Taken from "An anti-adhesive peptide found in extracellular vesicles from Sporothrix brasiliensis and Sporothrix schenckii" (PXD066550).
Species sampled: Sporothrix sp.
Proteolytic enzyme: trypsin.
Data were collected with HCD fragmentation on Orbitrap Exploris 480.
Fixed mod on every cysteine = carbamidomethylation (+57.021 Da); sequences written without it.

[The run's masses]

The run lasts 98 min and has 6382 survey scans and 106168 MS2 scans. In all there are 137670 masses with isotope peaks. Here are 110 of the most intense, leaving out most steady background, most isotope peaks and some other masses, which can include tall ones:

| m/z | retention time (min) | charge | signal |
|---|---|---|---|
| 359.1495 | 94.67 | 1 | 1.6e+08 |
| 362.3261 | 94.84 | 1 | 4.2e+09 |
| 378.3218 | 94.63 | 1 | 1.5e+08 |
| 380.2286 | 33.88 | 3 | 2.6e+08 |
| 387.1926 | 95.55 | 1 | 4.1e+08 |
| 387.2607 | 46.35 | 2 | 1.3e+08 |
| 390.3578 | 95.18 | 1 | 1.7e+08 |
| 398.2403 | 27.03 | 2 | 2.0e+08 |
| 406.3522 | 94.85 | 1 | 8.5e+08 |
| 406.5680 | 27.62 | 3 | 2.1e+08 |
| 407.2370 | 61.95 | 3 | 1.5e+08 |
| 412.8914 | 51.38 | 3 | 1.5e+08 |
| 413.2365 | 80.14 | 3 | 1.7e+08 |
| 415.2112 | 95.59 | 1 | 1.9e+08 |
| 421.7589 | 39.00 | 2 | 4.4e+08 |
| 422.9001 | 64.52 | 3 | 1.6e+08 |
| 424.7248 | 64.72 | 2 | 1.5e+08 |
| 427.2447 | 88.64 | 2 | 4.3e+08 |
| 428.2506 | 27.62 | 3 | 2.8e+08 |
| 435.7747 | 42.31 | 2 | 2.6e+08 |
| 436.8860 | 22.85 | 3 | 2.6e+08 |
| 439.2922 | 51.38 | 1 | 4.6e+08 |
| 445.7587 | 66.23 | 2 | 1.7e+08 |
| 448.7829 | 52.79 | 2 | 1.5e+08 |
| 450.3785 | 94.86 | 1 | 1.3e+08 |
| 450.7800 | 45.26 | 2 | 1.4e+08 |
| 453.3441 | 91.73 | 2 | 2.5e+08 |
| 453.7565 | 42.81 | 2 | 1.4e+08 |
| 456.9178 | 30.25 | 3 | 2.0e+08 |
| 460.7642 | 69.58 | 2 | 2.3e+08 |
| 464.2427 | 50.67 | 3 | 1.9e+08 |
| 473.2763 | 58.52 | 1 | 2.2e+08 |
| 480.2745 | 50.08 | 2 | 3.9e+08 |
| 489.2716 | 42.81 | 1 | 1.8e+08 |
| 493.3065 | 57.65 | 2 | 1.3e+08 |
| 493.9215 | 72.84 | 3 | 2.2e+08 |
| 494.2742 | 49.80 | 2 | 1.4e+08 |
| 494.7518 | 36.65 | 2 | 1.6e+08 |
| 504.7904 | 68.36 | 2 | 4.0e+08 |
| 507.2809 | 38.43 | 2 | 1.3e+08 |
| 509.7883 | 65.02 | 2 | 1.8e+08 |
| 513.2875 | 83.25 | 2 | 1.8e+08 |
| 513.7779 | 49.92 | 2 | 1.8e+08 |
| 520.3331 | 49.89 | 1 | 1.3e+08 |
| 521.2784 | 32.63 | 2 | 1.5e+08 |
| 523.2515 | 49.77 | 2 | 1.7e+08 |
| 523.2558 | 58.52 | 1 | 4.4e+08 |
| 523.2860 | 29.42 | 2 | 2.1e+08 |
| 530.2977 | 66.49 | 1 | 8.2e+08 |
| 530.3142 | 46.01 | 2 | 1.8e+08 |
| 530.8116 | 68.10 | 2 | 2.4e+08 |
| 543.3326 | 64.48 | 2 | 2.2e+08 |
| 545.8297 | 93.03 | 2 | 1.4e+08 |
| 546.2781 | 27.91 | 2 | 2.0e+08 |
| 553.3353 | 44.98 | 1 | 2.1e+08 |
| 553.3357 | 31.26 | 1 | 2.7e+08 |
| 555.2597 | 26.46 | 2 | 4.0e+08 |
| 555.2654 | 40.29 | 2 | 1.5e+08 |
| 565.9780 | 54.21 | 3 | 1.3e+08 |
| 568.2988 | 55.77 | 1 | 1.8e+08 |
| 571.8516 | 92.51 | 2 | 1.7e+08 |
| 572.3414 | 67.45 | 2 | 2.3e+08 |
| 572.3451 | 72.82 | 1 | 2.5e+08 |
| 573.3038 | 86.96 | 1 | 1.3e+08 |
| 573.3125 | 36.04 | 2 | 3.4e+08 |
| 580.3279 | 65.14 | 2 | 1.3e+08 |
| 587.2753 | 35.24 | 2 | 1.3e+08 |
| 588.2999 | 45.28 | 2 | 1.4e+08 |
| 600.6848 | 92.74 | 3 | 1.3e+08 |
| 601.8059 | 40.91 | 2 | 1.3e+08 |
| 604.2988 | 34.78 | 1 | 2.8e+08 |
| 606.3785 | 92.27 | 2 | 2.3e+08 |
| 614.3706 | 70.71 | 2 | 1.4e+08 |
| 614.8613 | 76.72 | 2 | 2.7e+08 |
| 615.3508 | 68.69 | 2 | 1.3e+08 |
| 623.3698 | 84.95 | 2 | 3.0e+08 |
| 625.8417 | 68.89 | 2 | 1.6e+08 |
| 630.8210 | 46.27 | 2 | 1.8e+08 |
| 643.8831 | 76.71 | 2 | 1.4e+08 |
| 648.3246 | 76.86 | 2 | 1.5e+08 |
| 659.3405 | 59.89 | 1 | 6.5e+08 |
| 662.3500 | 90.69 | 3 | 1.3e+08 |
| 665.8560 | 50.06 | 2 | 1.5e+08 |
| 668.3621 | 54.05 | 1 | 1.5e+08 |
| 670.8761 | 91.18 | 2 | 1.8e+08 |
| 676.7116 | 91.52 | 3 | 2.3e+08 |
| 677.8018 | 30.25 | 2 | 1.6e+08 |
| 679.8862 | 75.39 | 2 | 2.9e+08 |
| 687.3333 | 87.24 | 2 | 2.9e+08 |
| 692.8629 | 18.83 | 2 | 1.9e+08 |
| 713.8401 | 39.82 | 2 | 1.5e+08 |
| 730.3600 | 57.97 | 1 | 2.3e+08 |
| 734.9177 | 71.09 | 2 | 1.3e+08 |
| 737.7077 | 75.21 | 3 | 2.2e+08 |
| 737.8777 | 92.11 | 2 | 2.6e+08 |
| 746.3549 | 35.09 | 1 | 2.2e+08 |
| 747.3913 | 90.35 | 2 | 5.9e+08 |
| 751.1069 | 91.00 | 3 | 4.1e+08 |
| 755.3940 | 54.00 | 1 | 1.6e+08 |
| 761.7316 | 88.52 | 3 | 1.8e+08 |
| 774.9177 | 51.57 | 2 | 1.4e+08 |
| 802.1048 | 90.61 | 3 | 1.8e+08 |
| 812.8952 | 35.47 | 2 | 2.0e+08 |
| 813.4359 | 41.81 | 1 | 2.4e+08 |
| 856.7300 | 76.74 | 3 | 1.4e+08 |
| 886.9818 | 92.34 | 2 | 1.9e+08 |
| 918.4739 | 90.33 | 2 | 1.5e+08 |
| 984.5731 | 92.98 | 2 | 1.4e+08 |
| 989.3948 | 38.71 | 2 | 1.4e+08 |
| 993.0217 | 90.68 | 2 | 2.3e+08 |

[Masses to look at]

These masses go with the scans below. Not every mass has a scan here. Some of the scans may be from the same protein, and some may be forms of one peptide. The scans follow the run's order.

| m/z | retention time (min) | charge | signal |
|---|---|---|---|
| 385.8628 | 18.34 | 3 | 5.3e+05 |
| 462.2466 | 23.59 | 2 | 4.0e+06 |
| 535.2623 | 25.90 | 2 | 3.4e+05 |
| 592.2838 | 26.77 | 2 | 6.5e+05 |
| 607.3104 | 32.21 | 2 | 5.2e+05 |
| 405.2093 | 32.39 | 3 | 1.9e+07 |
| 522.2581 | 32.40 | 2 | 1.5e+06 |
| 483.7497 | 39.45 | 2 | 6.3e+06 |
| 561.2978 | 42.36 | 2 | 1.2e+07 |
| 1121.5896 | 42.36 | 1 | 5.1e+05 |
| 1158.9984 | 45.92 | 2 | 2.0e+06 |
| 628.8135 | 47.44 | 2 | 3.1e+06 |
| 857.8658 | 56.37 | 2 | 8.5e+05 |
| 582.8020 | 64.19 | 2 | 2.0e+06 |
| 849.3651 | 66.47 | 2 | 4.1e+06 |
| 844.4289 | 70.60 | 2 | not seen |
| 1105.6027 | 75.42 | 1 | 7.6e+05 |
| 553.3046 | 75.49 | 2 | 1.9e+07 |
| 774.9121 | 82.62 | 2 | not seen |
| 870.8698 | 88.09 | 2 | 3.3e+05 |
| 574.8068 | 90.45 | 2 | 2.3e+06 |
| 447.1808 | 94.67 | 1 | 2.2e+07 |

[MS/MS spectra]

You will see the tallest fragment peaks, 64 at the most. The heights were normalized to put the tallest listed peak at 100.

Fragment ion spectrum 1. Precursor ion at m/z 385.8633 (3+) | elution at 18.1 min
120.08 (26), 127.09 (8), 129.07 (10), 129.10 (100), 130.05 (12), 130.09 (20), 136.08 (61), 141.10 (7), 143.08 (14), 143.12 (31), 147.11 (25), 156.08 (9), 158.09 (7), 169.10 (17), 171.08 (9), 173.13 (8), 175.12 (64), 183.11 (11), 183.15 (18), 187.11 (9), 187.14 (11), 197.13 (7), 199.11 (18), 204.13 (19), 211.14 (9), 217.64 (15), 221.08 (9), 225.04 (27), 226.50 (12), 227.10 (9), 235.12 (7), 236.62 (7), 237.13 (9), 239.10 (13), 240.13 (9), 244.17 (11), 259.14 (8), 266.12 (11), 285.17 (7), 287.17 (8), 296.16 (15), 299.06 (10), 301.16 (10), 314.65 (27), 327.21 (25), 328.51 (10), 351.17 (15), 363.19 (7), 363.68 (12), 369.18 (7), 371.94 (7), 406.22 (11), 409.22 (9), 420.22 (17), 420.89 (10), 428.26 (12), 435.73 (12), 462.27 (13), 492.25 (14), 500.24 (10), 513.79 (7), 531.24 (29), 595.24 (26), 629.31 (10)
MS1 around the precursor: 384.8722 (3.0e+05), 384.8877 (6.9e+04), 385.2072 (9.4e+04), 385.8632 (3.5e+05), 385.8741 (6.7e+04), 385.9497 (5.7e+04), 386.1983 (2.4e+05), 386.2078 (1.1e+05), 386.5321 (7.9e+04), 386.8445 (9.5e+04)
Assigned peaks: {"y1-H2O": 129.10, "y1-NH3": 130.09, "Y immonium": 136.08, "y1": 147.11, "y2-NH3": 187.11, "y2": 204.13, "y3-CH4SO": 287.17, "y3": 351.17, "b4": 462.27, "y5-CH4SO": 531.24, "y5": 595.24}
Interpretation: YKAVVDEM[Oxidation]GK
Match confidence: 0.80
Other candidates: anything else (0.20)

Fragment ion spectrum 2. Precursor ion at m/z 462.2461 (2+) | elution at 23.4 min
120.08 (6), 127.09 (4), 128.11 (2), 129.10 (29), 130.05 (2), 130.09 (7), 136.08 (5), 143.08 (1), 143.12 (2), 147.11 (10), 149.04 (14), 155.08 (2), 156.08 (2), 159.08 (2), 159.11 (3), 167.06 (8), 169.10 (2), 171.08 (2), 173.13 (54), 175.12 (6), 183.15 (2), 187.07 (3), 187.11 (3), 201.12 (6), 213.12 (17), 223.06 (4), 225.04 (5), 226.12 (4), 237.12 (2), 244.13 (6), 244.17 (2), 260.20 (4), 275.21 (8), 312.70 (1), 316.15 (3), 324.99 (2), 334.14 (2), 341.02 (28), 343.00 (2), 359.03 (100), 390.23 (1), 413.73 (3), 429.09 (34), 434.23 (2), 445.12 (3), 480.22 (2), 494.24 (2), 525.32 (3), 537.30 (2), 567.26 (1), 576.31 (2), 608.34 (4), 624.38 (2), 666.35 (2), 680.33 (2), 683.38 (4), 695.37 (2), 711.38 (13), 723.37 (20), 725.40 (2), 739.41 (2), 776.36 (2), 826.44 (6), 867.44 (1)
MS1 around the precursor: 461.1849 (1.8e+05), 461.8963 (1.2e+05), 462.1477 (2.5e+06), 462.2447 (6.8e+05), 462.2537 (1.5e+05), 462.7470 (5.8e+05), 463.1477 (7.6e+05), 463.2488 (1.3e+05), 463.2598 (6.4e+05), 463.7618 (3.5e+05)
Assigned peaks: {"F immonium": 120.08, "y1-H2O": 129.10, "y1-NH3": 130.09, "y1": 147.11, "a2": 173.13, "b2": 201.12, "y2": 275.21, "b3": 316.15, "DAF internal": 334.14, "y3": 390.23, "y4": 537.30, "y5": 608.34, "y6": 723.37}
Interpretation: SIDAFDKK
Match confidence: 0.99

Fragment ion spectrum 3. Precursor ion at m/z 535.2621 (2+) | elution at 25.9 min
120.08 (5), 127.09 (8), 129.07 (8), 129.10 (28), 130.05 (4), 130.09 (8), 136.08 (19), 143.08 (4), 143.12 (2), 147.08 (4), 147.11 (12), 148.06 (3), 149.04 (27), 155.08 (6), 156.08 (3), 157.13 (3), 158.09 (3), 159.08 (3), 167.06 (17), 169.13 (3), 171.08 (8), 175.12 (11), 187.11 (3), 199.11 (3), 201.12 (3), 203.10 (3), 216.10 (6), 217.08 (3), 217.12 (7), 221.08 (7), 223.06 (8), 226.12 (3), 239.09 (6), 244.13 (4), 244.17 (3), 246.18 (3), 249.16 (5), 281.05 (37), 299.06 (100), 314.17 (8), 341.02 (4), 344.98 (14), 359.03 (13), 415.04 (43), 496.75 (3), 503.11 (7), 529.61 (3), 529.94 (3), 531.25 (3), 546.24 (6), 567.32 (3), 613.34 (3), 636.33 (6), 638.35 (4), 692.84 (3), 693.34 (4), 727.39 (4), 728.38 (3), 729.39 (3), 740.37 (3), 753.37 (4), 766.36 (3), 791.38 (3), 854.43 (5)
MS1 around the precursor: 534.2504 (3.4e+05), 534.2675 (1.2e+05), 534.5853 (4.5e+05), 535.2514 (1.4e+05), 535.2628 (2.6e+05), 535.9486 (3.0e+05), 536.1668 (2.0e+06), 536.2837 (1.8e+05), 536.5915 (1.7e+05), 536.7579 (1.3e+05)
Assigned peaks: {"y1-H2O": 129.10, "y1-NH3": 130.09, "Y immonium": 136.08, "y1": 147.11, "b2": 216.10, "y2": 246.18, "y5": 567.32, "y6": 638.35, "y7": 753.37, "y8": 854.43}
Interpretation: TNTDASAYVK
Match confidence: 0.85
Other candidates: anything else (0.15)

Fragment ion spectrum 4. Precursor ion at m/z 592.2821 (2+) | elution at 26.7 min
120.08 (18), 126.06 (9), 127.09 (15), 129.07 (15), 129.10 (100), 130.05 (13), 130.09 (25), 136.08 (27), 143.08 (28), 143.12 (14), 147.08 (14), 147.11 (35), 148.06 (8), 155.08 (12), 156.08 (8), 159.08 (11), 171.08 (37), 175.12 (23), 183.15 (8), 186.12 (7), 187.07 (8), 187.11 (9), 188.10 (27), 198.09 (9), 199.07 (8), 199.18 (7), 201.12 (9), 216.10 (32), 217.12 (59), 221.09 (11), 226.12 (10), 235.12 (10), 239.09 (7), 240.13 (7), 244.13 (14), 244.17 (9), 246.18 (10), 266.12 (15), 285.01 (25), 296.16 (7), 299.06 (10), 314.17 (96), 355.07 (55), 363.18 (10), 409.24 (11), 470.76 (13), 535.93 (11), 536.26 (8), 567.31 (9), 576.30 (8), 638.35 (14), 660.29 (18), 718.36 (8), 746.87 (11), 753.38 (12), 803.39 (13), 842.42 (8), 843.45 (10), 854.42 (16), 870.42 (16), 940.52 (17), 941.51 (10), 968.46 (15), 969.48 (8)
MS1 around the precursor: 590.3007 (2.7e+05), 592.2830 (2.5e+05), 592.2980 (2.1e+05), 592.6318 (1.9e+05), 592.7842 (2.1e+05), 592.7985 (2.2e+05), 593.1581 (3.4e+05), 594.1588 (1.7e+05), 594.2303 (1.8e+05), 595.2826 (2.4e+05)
Against scan 3, the neutral mass is about 114.04 Da heavier. The peaks in common include scan 3's y1, y2, y5, y6, y7 and y8.
Assigned peaks: {"y1-H2O": 129.10, "y1-NH3": 130.09, "Y immonium": 136.08, "y1": 147.11, "a2": 188.10, "b2-H2O": 198.09, "b2-NH3": 199.07, "b2": 216.10, "y2": 246.18, "y3": 409.24, "y5": 567.31, "y6": 638.35, "y7": 753.38, "y8": 854.42, "y9": 968.46}
Interpretation: NTNTDASAYVK
Match confidence: 0.99

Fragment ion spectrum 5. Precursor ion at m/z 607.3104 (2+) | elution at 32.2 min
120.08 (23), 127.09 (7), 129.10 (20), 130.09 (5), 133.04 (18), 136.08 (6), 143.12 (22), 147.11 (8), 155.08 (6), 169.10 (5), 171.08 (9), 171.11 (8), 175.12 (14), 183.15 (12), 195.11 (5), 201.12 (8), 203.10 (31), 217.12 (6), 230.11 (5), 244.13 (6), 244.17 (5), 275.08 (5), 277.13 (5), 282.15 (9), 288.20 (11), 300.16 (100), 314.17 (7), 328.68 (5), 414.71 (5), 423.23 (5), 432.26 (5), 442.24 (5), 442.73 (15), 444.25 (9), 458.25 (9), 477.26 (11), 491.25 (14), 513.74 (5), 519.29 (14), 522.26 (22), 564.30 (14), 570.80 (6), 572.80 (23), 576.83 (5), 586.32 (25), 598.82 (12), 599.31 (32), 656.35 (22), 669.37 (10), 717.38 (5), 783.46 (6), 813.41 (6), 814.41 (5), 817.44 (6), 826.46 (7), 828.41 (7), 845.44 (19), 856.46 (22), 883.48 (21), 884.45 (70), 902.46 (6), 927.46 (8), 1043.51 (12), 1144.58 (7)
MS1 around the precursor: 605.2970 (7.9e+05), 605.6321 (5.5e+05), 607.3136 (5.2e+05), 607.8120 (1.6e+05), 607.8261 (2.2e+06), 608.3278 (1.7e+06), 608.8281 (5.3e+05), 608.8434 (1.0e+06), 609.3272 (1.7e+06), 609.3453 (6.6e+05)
Assigned peaks: {"C(cam) immonium": 133.04, "a2": 143.12, "b2": 171.11, "y1": 175.12, "y6++": 328.68, "y4": 432.26, "y9++": 442.24, "y10-NH3++": 513.74, "y5": 519.29, "y10++": 522.26, "y6": 656.35, "y8": 826.46, "y9": 883.48, "y10": 1043.51}
Interpretation: GLCGGIHSGLSR
Match confidence: 0.99

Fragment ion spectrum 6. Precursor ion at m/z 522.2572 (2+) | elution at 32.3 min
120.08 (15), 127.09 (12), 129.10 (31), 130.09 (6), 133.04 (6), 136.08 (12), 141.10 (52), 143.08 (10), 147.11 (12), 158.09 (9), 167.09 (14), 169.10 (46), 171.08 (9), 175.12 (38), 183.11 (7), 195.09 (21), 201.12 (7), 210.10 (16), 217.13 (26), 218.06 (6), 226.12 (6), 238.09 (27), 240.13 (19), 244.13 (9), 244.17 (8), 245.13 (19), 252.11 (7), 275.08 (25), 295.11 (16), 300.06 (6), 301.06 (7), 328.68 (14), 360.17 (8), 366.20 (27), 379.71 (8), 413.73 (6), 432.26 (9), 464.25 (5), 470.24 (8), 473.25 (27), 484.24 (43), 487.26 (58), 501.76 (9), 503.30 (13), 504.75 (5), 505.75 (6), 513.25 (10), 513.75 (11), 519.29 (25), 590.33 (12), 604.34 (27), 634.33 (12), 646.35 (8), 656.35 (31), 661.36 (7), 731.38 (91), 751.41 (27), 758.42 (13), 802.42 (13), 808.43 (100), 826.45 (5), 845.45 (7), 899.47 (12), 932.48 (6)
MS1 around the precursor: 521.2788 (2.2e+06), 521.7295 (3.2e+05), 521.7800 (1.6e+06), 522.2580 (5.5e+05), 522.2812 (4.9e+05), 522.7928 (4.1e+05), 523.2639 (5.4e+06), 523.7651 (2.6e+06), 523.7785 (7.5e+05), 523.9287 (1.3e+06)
Relative to scan 5, this peptide measures about 170.11 Da lighter. Shared peaks include scan 5's y1, y4, y5, y6, y6++ and y8.
Assigned peaks: {"a1": 133.04, "y1-NH3": 158.09, "y1": 175.12, "b2": 218.06, "b3": 275.08, "y6++": 328.68, "y8++": 413.73, "y4": 432.26, "parent-H2O++": 513.25, "parent-NH3++": 513.75, "y5": 519.29, "y6": 656.35, "y8": 826.45}
Interpretation: CGGIHSGLSR
Match confidence: 0.99

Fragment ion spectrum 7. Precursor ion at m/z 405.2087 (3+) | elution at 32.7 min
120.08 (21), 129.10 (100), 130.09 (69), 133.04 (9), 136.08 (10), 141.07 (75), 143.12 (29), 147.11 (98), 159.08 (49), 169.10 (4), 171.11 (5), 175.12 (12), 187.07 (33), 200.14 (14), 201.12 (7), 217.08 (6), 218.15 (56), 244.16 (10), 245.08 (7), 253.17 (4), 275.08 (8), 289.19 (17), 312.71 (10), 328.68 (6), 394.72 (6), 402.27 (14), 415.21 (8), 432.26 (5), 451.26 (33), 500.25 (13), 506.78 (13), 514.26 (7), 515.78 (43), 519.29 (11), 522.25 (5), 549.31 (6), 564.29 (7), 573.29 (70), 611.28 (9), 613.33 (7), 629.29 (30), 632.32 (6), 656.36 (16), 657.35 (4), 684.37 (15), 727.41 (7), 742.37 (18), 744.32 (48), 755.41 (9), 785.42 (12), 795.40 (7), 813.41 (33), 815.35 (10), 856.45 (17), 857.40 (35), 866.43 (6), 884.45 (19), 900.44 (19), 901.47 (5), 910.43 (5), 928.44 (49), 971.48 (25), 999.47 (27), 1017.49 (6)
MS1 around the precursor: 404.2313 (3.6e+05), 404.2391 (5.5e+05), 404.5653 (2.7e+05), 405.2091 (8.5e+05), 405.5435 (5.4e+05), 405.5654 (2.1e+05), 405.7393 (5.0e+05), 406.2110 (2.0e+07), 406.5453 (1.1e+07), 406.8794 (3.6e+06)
The same neutral mass as scan 5, in a different charge state. Recurring here: scan 5's b2, y1, y4, y5, y6++ and y10++.
Assigned peaks: {"C(cam) immonium": 133.04, "a2": 143.12, "b2": 171.11, "y1": 175.12, "y6++": 328.68, "y4": 432.26, "y5": 519.29, "y10++": 522.25}
Interpretation: GLCGGIHSGLSR
Match confidence: 0.90

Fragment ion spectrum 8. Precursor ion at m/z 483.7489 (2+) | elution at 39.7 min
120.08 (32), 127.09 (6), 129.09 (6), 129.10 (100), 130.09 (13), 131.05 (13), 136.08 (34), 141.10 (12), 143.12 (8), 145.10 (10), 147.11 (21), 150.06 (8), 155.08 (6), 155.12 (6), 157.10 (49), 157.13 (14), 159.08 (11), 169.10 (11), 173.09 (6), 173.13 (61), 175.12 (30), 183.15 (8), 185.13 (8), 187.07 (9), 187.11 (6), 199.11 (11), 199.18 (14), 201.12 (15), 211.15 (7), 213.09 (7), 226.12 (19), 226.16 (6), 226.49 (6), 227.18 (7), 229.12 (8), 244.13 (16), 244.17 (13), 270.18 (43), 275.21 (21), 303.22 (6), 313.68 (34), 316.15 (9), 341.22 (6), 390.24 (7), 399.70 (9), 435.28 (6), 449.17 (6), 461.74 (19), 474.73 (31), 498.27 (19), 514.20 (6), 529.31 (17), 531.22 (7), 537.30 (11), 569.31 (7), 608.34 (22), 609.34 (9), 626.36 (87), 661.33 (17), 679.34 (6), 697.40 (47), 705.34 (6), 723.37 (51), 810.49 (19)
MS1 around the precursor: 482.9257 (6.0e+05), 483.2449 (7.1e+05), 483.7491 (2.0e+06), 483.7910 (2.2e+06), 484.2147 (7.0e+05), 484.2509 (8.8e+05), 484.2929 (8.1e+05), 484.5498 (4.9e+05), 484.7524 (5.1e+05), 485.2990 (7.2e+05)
Relative to scan 2, the neutral mass is about 43.01 Da heavier. The peaks in common include that scan's y1, y2, y3, y4, y5 and y6. Moved by the same mass: that scan's b2 to 244.13.
Assigned peaks: {"F immonium": 120.08, "y1-H2O": 129.10, "y1-NH3": 130.09, "b1": 131.05, "y1": 147.11, "b2-H2O": 226.12, "b2": 244.13, "y2": 275.21, "y3": 390.24, "DAFD internal": 449.17, "y4": 537.30, "y5": 608.34, "y6": 723.37}
Interpretation: [Carbamyl]-SIDAFDKK
Match confidence: 0.85
Other candidates: anything else (0.15)

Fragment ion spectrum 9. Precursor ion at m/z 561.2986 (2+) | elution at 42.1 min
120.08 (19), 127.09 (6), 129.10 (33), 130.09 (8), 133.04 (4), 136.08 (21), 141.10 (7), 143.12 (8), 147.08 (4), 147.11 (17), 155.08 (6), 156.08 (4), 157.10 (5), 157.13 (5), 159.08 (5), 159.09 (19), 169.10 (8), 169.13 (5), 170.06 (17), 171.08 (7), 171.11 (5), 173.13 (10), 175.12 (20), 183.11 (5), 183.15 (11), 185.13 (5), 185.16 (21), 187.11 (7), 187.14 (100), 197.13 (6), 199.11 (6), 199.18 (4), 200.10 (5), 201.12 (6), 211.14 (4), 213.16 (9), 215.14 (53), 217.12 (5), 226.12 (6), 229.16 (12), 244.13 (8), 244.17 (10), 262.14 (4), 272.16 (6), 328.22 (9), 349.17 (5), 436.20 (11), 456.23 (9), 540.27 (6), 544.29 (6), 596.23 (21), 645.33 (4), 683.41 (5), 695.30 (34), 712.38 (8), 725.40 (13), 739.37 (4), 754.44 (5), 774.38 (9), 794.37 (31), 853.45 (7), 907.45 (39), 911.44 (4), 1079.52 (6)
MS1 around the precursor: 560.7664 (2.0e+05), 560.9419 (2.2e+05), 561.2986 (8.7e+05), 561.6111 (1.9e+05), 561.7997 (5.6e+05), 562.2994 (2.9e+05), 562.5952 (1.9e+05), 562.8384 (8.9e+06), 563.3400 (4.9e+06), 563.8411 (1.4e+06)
Assigned peaks: {"y1-H2O": 129.10, "y1-NH3": 130.09, "C(cam) immonium": 133.04, "y1": 147.11, "LV-CO internal": 185.16, "a2": 187.14, "b2-H2O": 197.13, "LV internal": 213.16, "b2": 215.14, "y2-H2O": 244.13, "y2": 262.14, "b3": 328.22, "y3": 349.17, "y4": 436.20, "y5": 596.23, "y6": 695.30, "y7": 794.37, "y8": 907.45}
Interpretation: TLLVVCSSDK
Match confidence: 0.99

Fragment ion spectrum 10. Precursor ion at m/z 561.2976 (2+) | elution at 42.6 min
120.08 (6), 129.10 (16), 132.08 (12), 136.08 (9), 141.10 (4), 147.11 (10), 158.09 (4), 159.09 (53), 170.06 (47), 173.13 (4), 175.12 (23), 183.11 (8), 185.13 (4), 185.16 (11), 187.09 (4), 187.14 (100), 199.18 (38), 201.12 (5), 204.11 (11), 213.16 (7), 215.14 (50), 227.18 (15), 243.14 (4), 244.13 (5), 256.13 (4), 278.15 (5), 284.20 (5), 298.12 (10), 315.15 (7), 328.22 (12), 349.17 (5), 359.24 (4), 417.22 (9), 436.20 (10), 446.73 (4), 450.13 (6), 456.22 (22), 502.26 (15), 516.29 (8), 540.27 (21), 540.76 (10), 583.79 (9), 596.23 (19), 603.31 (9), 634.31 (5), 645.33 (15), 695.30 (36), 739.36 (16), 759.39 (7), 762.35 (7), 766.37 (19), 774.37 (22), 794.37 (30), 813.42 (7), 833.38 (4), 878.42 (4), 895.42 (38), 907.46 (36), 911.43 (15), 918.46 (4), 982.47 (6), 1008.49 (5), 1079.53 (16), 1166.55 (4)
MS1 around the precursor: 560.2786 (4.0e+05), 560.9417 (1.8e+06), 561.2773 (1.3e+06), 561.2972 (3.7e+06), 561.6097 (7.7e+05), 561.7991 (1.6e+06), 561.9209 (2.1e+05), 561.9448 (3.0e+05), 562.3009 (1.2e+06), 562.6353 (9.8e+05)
Same precursor as scan 9. Recurring here: scan 9's b3, y1, y3, y4, y5, y6, y7 and y8.
Assigned peaks: {"y1-H2O": 129.10, "y1": 147.11, "a2": 187.14, "b2": 215.14, "y2-H2O": 244.13, "b3": 328.22, "y3": 349.17, "y4": 436.20, "CSSD internal": 450.13, "y9-NH3++": 502.26, "y5": 596.23, "y6": 695.30, "y7": 794.37, "y8": 907.46}
Interpretation: TLLVVCSSDK
Match confidence: 0.99

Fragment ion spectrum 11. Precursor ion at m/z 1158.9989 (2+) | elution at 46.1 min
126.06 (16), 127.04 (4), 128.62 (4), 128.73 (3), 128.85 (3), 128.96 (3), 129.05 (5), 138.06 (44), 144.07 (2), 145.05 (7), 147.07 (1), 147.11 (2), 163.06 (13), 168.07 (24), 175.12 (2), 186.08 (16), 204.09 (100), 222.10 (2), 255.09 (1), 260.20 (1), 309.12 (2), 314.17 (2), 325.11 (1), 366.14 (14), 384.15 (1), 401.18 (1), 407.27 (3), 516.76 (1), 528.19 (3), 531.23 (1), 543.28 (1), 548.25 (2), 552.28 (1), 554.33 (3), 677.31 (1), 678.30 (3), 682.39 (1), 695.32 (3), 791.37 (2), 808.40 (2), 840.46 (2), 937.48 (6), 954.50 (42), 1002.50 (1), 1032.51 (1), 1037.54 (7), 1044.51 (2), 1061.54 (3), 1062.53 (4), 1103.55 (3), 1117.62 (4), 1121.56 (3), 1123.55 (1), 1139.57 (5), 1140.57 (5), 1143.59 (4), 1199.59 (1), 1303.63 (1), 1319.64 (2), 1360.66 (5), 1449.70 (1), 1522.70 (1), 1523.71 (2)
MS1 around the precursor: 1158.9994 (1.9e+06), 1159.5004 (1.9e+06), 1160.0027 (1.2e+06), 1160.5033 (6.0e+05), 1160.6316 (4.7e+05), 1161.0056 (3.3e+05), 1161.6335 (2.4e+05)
Assigned peaks: {"oxonium HexNAc fragment": 138.06, "oxonium HexNAc fragment": 144.07, "y1": 147.11, "oxonium HexNAc-2H2O": 168.07, "oxonium HexNAc-H2O": 186.08, "oxonium HexNAc": 204.09, "y2": 260.20, "oxonium HexHexNAc": 366.14, "b4-NH3": 384.15, "b4": 401.18, "y3": 407.27, "oxonium Hex2HexNAc": 528.19, "b5-NH3": 531.23, "b5": 548.25, "y4": 554.33, "b6-H2O": 677.31, "b6-NH3": 678.30, "y5": 682.39, "b6": 695.32, "b7-NH3": 791.37, "b7": 808.40, "y7": 840.46, "Y0": 954.50, "Y1+Fuc": 1303.63, "Y2": 1360.66, "Y3": 1522.70, "Y3 iso1": 1523.71}
Interpretation: N[Glycan:HexNAc2Hex5Fuc1]GTQFFIK
Match confidence: 0.90

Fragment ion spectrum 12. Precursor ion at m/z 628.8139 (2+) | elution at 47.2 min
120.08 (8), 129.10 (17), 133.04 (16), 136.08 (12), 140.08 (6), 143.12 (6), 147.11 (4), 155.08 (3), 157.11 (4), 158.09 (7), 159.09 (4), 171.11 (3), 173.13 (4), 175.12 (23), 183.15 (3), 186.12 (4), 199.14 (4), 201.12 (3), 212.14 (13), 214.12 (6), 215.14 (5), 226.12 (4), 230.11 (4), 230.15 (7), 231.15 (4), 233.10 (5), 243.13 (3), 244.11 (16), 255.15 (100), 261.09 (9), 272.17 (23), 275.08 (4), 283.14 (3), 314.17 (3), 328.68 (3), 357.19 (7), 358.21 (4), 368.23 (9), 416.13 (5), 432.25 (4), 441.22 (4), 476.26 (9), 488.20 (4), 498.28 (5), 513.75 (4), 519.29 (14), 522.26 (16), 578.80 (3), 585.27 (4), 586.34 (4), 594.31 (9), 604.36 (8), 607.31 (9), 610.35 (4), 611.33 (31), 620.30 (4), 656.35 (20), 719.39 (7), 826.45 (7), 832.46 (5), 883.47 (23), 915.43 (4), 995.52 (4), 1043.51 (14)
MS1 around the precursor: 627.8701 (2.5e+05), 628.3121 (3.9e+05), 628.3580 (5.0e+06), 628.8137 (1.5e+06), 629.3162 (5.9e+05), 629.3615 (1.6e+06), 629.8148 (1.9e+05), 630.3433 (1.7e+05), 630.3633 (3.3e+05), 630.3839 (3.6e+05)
Compared with scan 5, the neutral mass is about 43.01 Da heavier. Shared peaks include scan 5's y4, y5, y6, y6++, y8, y9, y10 and y10++. Shifted by that mass: scan 5's b2 to 214.12.
Assigned peaks: {"C(cam) immonium": 133.04, "y1-H2O": 157.11, "y1-NH3": 158.09, "y1": 175.12, "a2": 186.12, "b2": 214.12, "CGG internal": 275.08, "y6++": 328.68, "y3-NH3": 358.21, "y4": 432.25, "b5": 488.20, "y10-NH3++": 513.75, "y5": 519.29, "y10++": 522.26, "y11++": 578.80, "parent-NH3++": 620.30, "y6": 656.35, "y8": 826.45, "y9": 883.47, "y10": 1043.51}
Interpretation: [Carbamyl]-GLCGGIHSGLSR
Match confidence: 0.85
Other candidates: anything else (0.15)

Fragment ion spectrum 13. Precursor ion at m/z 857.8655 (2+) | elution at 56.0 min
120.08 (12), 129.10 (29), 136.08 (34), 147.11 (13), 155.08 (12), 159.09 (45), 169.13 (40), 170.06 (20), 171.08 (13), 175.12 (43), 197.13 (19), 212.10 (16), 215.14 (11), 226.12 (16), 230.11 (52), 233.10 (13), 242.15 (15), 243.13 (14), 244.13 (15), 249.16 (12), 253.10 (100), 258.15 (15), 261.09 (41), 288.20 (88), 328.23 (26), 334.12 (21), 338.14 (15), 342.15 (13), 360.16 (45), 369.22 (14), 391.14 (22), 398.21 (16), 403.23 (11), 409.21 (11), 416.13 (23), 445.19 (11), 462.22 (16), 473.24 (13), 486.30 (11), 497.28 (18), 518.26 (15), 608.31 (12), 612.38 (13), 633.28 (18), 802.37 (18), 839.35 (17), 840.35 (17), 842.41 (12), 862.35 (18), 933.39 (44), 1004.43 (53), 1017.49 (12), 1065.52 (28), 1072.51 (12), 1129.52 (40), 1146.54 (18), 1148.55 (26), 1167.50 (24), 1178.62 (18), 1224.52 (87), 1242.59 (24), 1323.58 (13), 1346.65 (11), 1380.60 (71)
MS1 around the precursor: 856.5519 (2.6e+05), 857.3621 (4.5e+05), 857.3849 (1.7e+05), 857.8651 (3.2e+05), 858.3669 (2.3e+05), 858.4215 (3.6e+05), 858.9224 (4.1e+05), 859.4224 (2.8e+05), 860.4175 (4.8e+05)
Assigned peaks: {"Y immonium": 136.08, "W immonium": 159.09, "y1": 175.12, "y2": 288.20, "b2": 334.12, "b3": 391.14, "y3": 403.23, "y4": 518.26, "y5": 633.28, "y7": 862.35, "y8": 933.39, "y9": 1004.43, "y10": 1167.50, "y11": 1224.52, "y12": 1323.58, "y13": 1380.60}
Interpretation: WM[Oxidation]GVGYAANDDDDIR selected as M+1
Match confidence: 0.99

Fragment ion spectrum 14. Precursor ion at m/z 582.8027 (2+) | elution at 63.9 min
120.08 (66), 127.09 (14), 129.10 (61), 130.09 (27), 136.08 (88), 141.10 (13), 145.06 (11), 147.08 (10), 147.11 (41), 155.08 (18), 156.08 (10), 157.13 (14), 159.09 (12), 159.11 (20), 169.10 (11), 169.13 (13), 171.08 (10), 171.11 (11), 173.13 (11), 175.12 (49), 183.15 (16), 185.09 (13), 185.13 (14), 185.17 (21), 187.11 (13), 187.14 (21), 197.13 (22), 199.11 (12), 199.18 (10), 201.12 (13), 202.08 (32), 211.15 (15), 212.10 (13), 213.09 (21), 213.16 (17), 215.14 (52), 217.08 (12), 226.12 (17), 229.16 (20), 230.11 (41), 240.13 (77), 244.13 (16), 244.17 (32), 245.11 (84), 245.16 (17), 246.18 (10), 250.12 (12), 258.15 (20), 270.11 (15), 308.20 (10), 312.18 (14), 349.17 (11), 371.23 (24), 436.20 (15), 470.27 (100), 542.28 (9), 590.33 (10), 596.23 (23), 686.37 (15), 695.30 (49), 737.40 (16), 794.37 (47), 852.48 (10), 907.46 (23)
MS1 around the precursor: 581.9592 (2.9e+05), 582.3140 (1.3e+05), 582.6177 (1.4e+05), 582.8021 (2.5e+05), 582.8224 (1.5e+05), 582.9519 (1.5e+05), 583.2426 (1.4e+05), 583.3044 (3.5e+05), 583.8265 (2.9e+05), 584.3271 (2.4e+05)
Compared with scan 9, this peptide measures about 43.01 Da heavier. Shared peaks include scan 9's y1, y3, y4, y5, y6, y7 and y8. Moved by the same mass: that scan's b2 to 258.15, b3 to 371.23.
Assigned peaks: {"y1-H2O": 129.10, "y1-NH3": 130.09, "b1": 145.06, "y1": 147.11, "b2-H2O": 240.13, "y2-H2O": 244.13, "y2-NH3": 245.11, "b2": 258.15, "y3": 349.17, "b3": 371.23, "y4": 436.20, "y5": 596.23, "y6": 695.30, "y7": 794.37, "y8": 907.46}
Interpretation: [Carbamyl]-TLLVVCSSDK
Match confidence: 0.90

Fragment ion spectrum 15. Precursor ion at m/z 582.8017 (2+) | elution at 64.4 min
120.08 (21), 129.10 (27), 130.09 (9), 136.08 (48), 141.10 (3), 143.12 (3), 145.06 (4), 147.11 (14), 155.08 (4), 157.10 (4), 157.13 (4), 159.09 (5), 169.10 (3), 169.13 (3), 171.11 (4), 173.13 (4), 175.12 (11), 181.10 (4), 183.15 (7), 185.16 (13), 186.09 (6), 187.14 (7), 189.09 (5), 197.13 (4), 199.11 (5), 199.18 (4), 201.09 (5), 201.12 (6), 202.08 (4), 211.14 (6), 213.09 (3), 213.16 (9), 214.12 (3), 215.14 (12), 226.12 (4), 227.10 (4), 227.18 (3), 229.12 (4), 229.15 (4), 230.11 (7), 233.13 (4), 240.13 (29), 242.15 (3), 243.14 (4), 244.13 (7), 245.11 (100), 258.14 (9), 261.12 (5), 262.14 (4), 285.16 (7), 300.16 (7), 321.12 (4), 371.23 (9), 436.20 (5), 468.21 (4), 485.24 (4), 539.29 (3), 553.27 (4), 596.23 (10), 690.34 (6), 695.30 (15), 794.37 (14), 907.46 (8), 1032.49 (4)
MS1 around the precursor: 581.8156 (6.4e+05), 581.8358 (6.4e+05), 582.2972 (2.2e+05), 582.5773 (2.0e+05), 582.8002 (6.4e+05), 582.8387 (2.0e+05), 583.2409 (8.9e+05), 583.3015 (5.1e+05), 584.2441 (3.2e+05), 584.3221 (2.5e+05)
The same precursor as scan 14. Shared peaks include scan 14's b2, b3, y1, y4, y5, y6, y7 and y8.
Assigned peaks: {"y1-H2O": 129.10, "y1-NH3": 130.09, "b1": 145.06, "y1": 147.11, "LV-CO internal": 185.16, "LL-CO internal": 199.18, "LV internal": 213.16, "LL internal": 227.18, "b2-H2O": 240.13, "y2-H2O": 244.13, "y2-NH3": 245.11, "b2": 258.14, "y2": 262.14, "b3": 371.23, "y4": 436.20, "y5": 596.23, "y6": 695.30, "y7": 794.37, "y8": 907.46}
Interpretation: [Carbamyl]-TLLVVCSSDK
Match confidence: 0.90

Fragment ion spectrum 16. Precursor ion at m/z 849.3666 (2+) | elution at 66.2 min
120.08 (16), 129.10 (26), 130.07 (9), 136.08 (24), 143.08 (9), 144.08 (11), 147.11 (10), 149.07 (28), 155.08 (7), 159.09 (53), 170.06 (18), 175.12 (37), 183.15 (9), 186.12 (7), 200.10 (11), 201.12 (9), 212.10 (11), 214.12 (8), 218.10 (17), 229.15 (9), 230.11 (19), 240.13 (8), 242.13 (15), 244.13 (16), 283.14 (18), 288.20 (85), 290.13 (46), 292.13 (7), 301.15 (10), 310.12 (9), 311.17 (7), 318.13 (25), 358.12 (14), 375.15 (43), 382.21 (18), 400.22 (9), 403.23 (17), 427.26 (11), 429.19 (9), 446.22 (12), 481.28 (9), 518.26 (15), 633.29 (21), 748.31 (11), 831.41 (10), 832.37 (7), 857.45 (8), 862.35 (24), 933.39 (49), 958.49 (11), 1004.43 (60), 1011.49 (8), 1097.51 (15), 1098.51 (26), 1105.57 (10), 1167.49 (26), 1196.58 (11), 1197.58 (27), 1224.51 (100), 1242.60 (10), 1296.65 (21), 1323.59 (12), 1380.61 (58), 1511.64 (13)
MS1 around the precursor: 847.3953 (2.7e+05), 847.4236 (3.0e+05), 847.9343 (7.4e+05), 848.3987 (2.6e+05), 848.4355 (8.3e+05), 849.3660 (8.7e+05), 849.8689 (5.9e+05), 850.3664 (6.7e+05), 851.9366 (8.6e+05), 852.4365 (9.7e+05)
Assigned peaks: {"Y immonium": 136.08, "AA internal": 143.08, "W immonium": 159.09, "y1": 175.12, "GVG internal": 214.12, "y2": 288.20, "a2": 290.13, "GYA internal": 292.13, "b2": 318.13, "b3": 375.15, "y3": 403.23, "y4": 518.26, "y5": 633.29, "y6": 748.31, "y7": 862.35, "y8": 933.39, "y9": 1004.43, "y10": 1167.49, "y11": 1224.51, "y12": 1323.59, "y13": 1380.61, "y14": 1511.64}
Interpretation: WMGVGYAANDDDDIR
Match confidence: 0.99

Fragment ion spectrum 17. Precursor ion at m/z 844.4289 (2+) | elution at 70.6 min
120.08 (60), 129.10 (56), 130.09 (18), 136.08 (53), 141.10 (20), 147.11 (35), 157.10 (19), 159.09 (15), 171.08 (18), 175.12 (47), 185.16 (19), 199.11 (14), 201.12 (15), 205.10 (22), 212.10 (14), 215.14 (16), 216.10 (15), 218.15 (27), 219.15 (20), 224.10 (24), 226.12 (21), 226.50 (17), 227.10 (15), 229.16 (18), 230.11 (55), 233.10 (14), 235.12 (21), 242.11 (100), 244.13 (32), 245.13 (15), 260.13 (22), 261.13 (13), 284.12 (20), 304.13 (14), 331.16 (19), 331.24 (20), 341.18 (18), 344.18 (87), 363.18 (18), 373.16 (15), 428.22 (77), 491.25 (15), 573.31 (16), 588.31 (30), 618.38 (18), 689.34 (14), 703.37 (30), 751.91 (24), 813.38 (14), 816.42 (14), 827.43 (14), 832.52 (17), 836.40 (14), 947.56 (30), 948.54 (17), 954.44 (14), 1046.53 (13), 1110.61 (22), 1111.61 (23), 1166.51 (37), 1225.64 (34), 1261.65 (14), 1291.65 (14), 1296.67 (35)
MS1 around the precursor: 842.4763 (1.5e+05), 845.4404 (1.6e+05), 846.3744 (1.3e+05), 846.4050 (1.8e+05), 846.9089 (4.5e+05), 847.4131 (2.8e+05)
Assigned peaks: {"y1-H2O": 129.10, "y1-NH3": 130.09, "Y immonium": 136.08, "y1": 147.11, "y2-NH3": 201.12, "y2": 218.15, "b3-H2O": 242.11, "b3": 260.13, "TMA internal": 304.13, "y3": 331.24, "b4-H2O": 373.16, "y6": 618.38, "y8": 832.52, "y9": 947.56, "y10": 1110.61, "y10 iso1": 1111.61, "y11": 1225.64, "y12": 1296.67}
Interpretation: ASTMADYDTLSTVIAK selected as M+1
Match confidence: 0.90

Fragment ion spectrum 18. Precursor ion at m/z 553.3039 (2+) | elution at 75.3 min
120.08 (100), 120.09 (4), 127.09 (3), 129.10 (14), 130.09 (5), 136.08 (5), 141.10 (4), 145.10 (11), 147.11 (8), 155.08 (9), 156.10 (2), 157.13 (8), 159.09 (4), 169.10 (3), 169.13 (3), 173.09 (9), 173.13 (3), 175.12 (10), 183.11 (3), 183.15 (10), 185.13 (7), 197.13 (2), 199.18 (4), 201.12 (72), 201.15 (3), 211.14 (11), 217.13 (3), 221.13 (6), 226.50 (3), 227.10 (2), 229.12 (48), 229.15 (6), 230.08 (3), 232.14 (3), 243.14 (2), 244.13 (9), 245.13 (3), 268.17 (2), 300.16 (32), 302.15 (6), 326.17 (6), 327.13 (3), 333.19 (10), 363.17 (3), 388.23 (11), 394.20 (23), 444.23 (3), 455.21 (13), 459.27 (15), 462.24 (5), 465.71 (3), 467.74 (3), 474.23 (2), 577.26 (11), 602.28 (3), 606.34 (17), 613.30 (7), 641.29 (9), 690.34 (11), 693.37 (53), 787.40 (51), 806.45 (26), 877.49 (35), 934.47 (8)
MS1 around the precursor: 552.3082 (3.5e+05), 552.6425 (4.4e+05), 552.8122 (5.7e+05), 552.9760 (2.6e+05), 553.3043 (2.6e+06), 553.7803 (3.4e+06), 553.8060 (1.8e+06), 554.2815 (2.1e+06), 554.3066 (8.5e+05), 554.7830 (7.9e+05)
Assigned peaks: {"F immonium": 120.08, "IA-CO internal": 157.13, "y1": 175.12, "IA internal": 185.13, "a2": 201.12, "b2": 229.12, "y2": 232.14, "b3": 300.16, "SFAG internal": 363.17, "y4": 388.23, "y5": 459.27, "y6": 606.34, "y7": 693.37, "y8": 806.45, "y9": 877.49}
Interpretation: DIALSFAGVGR
Match confidence: 0.99

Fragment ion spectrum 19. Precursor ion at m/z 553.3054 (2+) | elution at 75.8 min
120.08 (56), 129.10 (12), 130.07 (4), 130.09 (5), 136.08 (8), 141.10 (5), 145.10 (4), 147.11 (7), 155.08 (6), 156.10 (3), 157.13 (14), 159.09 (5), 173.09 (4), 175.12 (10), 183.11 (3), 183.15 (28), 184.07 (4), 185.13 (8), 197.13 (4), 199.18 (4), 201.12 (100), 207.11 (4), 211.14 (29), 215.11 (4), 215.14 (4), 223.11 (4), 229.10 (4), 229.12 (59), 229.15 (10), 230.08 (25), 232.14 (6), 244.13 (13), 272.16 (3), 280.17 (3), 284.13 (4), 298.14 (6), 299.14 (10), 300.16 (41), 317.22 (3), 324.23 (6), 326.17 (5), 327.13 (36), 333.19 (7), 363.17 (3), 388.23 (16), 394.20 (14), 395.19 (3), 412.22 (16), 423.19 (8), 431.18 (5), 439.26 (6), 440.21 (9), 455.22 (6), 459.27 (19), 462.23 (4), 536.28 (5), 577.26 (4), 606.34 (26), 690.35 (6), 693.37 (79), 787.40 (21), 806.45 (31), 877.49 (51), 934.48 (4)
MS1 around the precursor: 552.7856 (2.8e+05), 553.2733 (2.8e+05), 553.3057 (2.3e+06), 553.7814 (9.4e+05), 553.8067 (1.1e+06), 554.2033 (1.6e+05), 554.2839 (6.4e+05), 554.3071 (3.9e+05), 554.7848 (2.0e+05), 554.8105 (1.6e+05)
The same precursor as scan 18. Shared peaks include that scan's y1, y2, y4, y5, y6, y7, y8 and y9.
Assigned peaks: {"F immonium": 120.08, "IA-CO internal": 157.13, "y1": 175.12, "IA internal": 185.13, "a2": 201.12, "y2-NH3": 215.11, "b2": 229.12, "y2": 232.14, "a3": 272.16, "b3": 300.16, "SFAG internal": 363.17, "y4": 388.23, "y5": 459.27, "y6": 606.34, "y7": 693.37, "y8": 806.45, "y9": 877.49}
Interpretation: DIALSFAGVGR
Match confidence: 0.99

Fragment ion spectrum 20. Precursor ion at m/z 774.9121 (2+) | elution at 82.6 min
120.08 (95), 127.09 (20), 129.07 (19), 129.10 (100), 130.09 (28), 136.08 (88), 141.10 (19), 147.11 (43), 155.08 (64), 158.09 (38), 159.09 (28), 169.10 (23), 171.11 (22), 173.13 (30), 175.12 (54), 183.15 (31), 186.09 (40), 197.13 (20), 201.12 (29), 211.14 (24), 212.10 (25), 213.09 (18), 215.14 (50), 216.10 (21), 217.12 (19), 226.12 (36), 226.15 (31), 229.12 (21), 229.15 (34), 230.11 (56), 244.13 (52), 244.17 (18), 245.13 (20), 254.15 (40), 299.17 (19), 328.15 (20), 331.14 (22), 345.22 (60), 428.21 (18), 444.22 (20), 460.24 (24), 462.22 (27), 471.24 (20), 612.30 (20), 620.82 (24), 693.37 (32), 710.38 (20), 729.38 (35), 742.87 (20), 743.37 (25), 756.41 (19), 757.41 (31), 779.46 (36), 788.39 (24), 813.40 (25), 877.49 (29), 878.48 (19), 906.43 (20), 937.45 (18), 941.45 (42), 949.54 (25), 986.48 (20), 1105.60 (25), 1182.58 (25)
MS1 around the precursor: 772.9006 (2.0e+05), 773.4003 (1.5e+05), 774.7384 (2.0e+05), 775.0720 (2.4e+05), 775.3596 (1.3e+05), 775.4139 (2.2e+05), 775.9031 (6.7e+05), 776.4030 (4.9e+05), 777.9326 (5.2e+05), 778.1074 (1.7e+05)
Assigned peaks: {"F immonium": 120.08, "y1-NH3": 158.09, "y1": 175.12, "b4": 444.22, "y7": 693.37, "b7": 743.37, "y9": 877.49, "y11": 1105.60}
Interpretation: [Carbamyl]-TNGKDIALSFAGVGR
Match confidence: 0.20
Other candidates: TNGK[Carbamyl]DIALSFAGVGR (0.20); anything else (0.60)
The peaks do not settle the modification site.

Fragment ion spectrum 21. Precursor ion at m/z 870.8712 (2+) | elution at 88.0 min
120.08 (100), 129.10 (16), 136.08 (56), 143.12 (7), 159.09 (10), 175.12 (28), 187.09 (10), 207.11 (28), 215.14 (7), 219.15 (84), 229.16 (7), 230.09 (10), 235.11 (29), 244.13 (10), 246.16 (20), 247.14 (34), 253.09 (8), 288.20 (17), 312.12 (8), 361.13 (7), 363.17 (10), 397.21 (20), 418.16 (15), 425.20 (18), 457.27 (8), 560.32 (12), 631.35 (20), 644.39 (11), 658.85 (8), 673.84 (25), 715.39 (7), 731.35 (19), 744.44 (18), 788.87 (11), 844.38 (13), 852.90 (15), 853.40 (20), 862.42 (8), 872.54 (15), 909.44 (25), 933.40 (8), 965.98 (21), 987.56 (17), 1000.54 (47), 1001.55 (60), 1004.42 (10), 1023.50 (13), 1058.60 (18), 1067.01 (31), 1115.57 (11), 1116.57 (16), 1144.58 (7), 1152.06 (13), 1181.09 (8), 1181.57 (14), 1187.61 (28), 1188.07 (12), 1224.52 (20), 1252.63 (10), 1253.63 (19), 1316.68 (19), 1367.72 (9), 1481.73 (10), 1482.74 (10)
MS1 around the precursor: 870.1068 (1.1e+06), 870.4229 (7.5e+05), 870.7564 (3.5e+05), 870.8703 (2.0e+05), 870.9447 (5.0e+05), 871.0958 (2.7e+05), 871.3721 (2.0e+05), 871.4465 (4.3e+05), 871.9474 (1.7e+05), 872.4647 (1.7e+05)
Assigned peaks: {"Y immonium": 136.08, "W immonium": 159.09, "y1": 175.12, "b1": 230.09, "y2": 288.20, "b2": 361.13, "b3": 418.16, "y8": 933.40, "y9": 1004.42, "y11": 1224.52}
Interpretation: [Carbamyl]-WMGVGYAANDDDDIR
Match confidence: 0.40
Other candidates: anything else (0.60)

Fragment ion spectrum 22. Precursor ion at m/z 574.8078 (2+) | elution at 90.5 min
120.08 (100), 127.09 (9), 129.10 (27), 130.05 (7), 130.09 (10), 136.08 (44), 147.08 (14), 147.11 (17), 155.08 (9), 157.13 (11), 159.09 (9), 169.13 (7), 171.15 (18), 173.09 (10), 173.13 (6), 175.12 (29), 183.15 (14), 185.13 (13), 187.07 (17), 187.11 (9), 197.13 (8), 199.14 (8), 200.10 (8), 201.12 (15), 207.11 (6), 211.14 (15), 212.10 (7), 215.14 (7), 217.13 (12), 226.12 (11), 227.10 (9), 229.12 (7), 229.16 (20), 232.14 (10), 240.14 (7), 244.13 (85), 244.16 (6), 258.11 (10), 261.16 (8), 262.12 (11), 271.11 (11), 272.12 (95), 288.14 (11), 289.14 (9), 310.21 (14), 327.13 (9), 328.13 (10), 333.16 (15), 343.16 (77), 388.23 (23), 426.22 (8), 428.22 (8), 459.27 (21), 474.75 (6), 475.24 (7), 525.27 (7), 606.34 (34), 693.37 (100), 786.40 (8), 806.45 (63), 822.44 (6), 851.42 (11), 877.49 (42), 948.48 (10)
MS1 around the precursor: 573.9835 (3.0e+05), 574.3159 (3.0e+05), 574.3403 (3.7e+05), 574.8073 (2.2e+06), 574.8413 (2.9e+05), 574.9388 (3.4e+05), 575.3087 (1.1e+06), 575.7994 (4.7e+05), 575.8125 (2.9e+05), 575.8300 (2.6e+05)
Relative to scan 19, this peptide measures about 43.00 Da heavier. The peaks in common include scan 19's y1, y2, y4, y5, y6, y7, y8 and y9. Moved by the same mass: that scan's b2 to 272.12, b3 to 343.16.
Assigned peaks: {"F immonium": 120.08, "IA-CO internal": 157.13, "LS-CO internal": 173.13, "y1": 175.12, "IA internal": 185.13, "LS internal": 201.12, "y2": 232.14, "a2": 244.13, "b2": 272.12, "b3": 343.16, "y4": 388.23, "y5": 459.27, "b5-H2O": 525.27, "y6": 606.34, "y7": 693.37, "y8": 806.45, "y9": 877.49}
Interpretation: [Carbamyl]-DIALSFAGVGR
Match confidence: 0.80
Other candidates: anything else (0.20)

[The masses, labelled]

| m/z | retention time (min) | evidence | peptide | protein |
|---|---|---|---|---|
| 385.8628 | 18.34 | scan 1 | YKAVVDEM[Oxidation]GK (uncertain) | 1,3-beta-glucanosyltransferase (A0ABP0DV82), if the peptide is right |
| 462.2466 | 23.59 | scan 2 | SIDAFDKK | Calcofluor white hypersensitive protein (A0ABP0BLP4) |
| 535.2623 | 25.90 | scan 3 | TNTDASAYVK | 1,3-beta-glucanosyltransferase (A0ABP0DV82) |
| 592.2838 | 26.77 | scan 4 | NTNTDASAYVK | 1,3-beta-glucanosyltransferase (A0ABP0DV82) |
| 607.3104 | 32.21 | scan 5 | GLCGGIHSGLSR | ATP3 |
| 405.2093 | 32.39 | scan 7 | GLCGGIHSGLSR | ATP3 |
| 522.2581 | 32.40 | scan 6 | CGGIHSGLSR | ATP3 |
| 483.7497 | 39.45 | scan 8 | [Carbamyl]-SIDAFDKK | Calcofluor white hypersensitive protein (A0ABP0BLP4) |
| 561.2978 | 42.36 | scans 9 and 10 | TLLVVCSSDK | ATP3 |
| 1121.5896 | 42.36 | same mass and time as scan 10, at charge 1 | TLLVVCSSDK | ATP3 |
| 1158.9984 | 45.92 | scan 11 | N[Glycan:HexNAc2Hex5Fuc1]GTQFFIK | 1,3-beta-glucanosyltransferase (A0ABP0DV82) |
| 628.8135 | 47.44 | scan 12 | [Carbamyl]-GLCGGIHSGLSR | ATP3 |
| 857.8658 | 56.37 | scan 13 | WM[Oxidation]GVGYAANDDDDIR selected as M+1 | 1,3-beta-glucanosyltransferase (A0ABP0DV82) (or a close relative) |
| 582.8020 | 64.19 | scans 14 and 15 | [Carbamyl]-TLLVVCSSDK | ATP3 |
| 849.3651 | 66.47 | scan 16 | WMGVGYAANDDDDIR | 1,3-beta-glucanosyltransferase (A0ABP0DV82) (or a close relative) |
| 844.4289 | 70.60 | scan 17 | ASTMADYDTLSTVIAK selected as M+1 | a variant or close relative of 1,3-beta-glucanosyltransferase (A0ABP0DV82) |
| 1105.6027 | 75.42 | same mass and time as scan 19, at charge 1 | DIALSFAGVGR | ATP3 |
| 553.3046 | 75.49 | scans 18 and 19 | DIALSFAGVGR | ATP3 |
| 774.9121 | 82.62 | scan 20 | [Carbamyl]-TNGKDIALSFAGVGR (only a guess) | ATP3, if the peptide is right |
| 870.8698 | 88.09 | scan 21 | [Carbamyl]-WMGVGYAANDDDDIR (only a guess) | 1,3-beta-glucanosyltransferase (A0ABP0DV82) (or a close relative), if the peptide is right |
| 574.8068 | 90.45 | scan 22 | [Carbamyl]-DIALSFAGVGR (uncertain) | ATP3, if the peptide is right |
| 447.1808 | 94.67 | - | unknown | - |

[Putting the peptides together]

- Scans 3, 4, 11, 13, 16 and 17: 5 peptides of 1,3-beta-glucanosyltransferase (SEPCBS119000_005012, A0ABP0DV82, Sporothrix epigloea) or of its close relatives. Scans 1 and 21 may belong here too.
- Scans 5, 6, 7, 9, 10, 12, 14, 15, 18 and 19: 4 peptides of ATP synthase subunit gamma (ATP3, A0ABP0CCM2, Sporothrix eucalyptigena). These scans cover residues 97-118 and 156-166 of its 307 residues. Scans 20 and 22 may belong here too.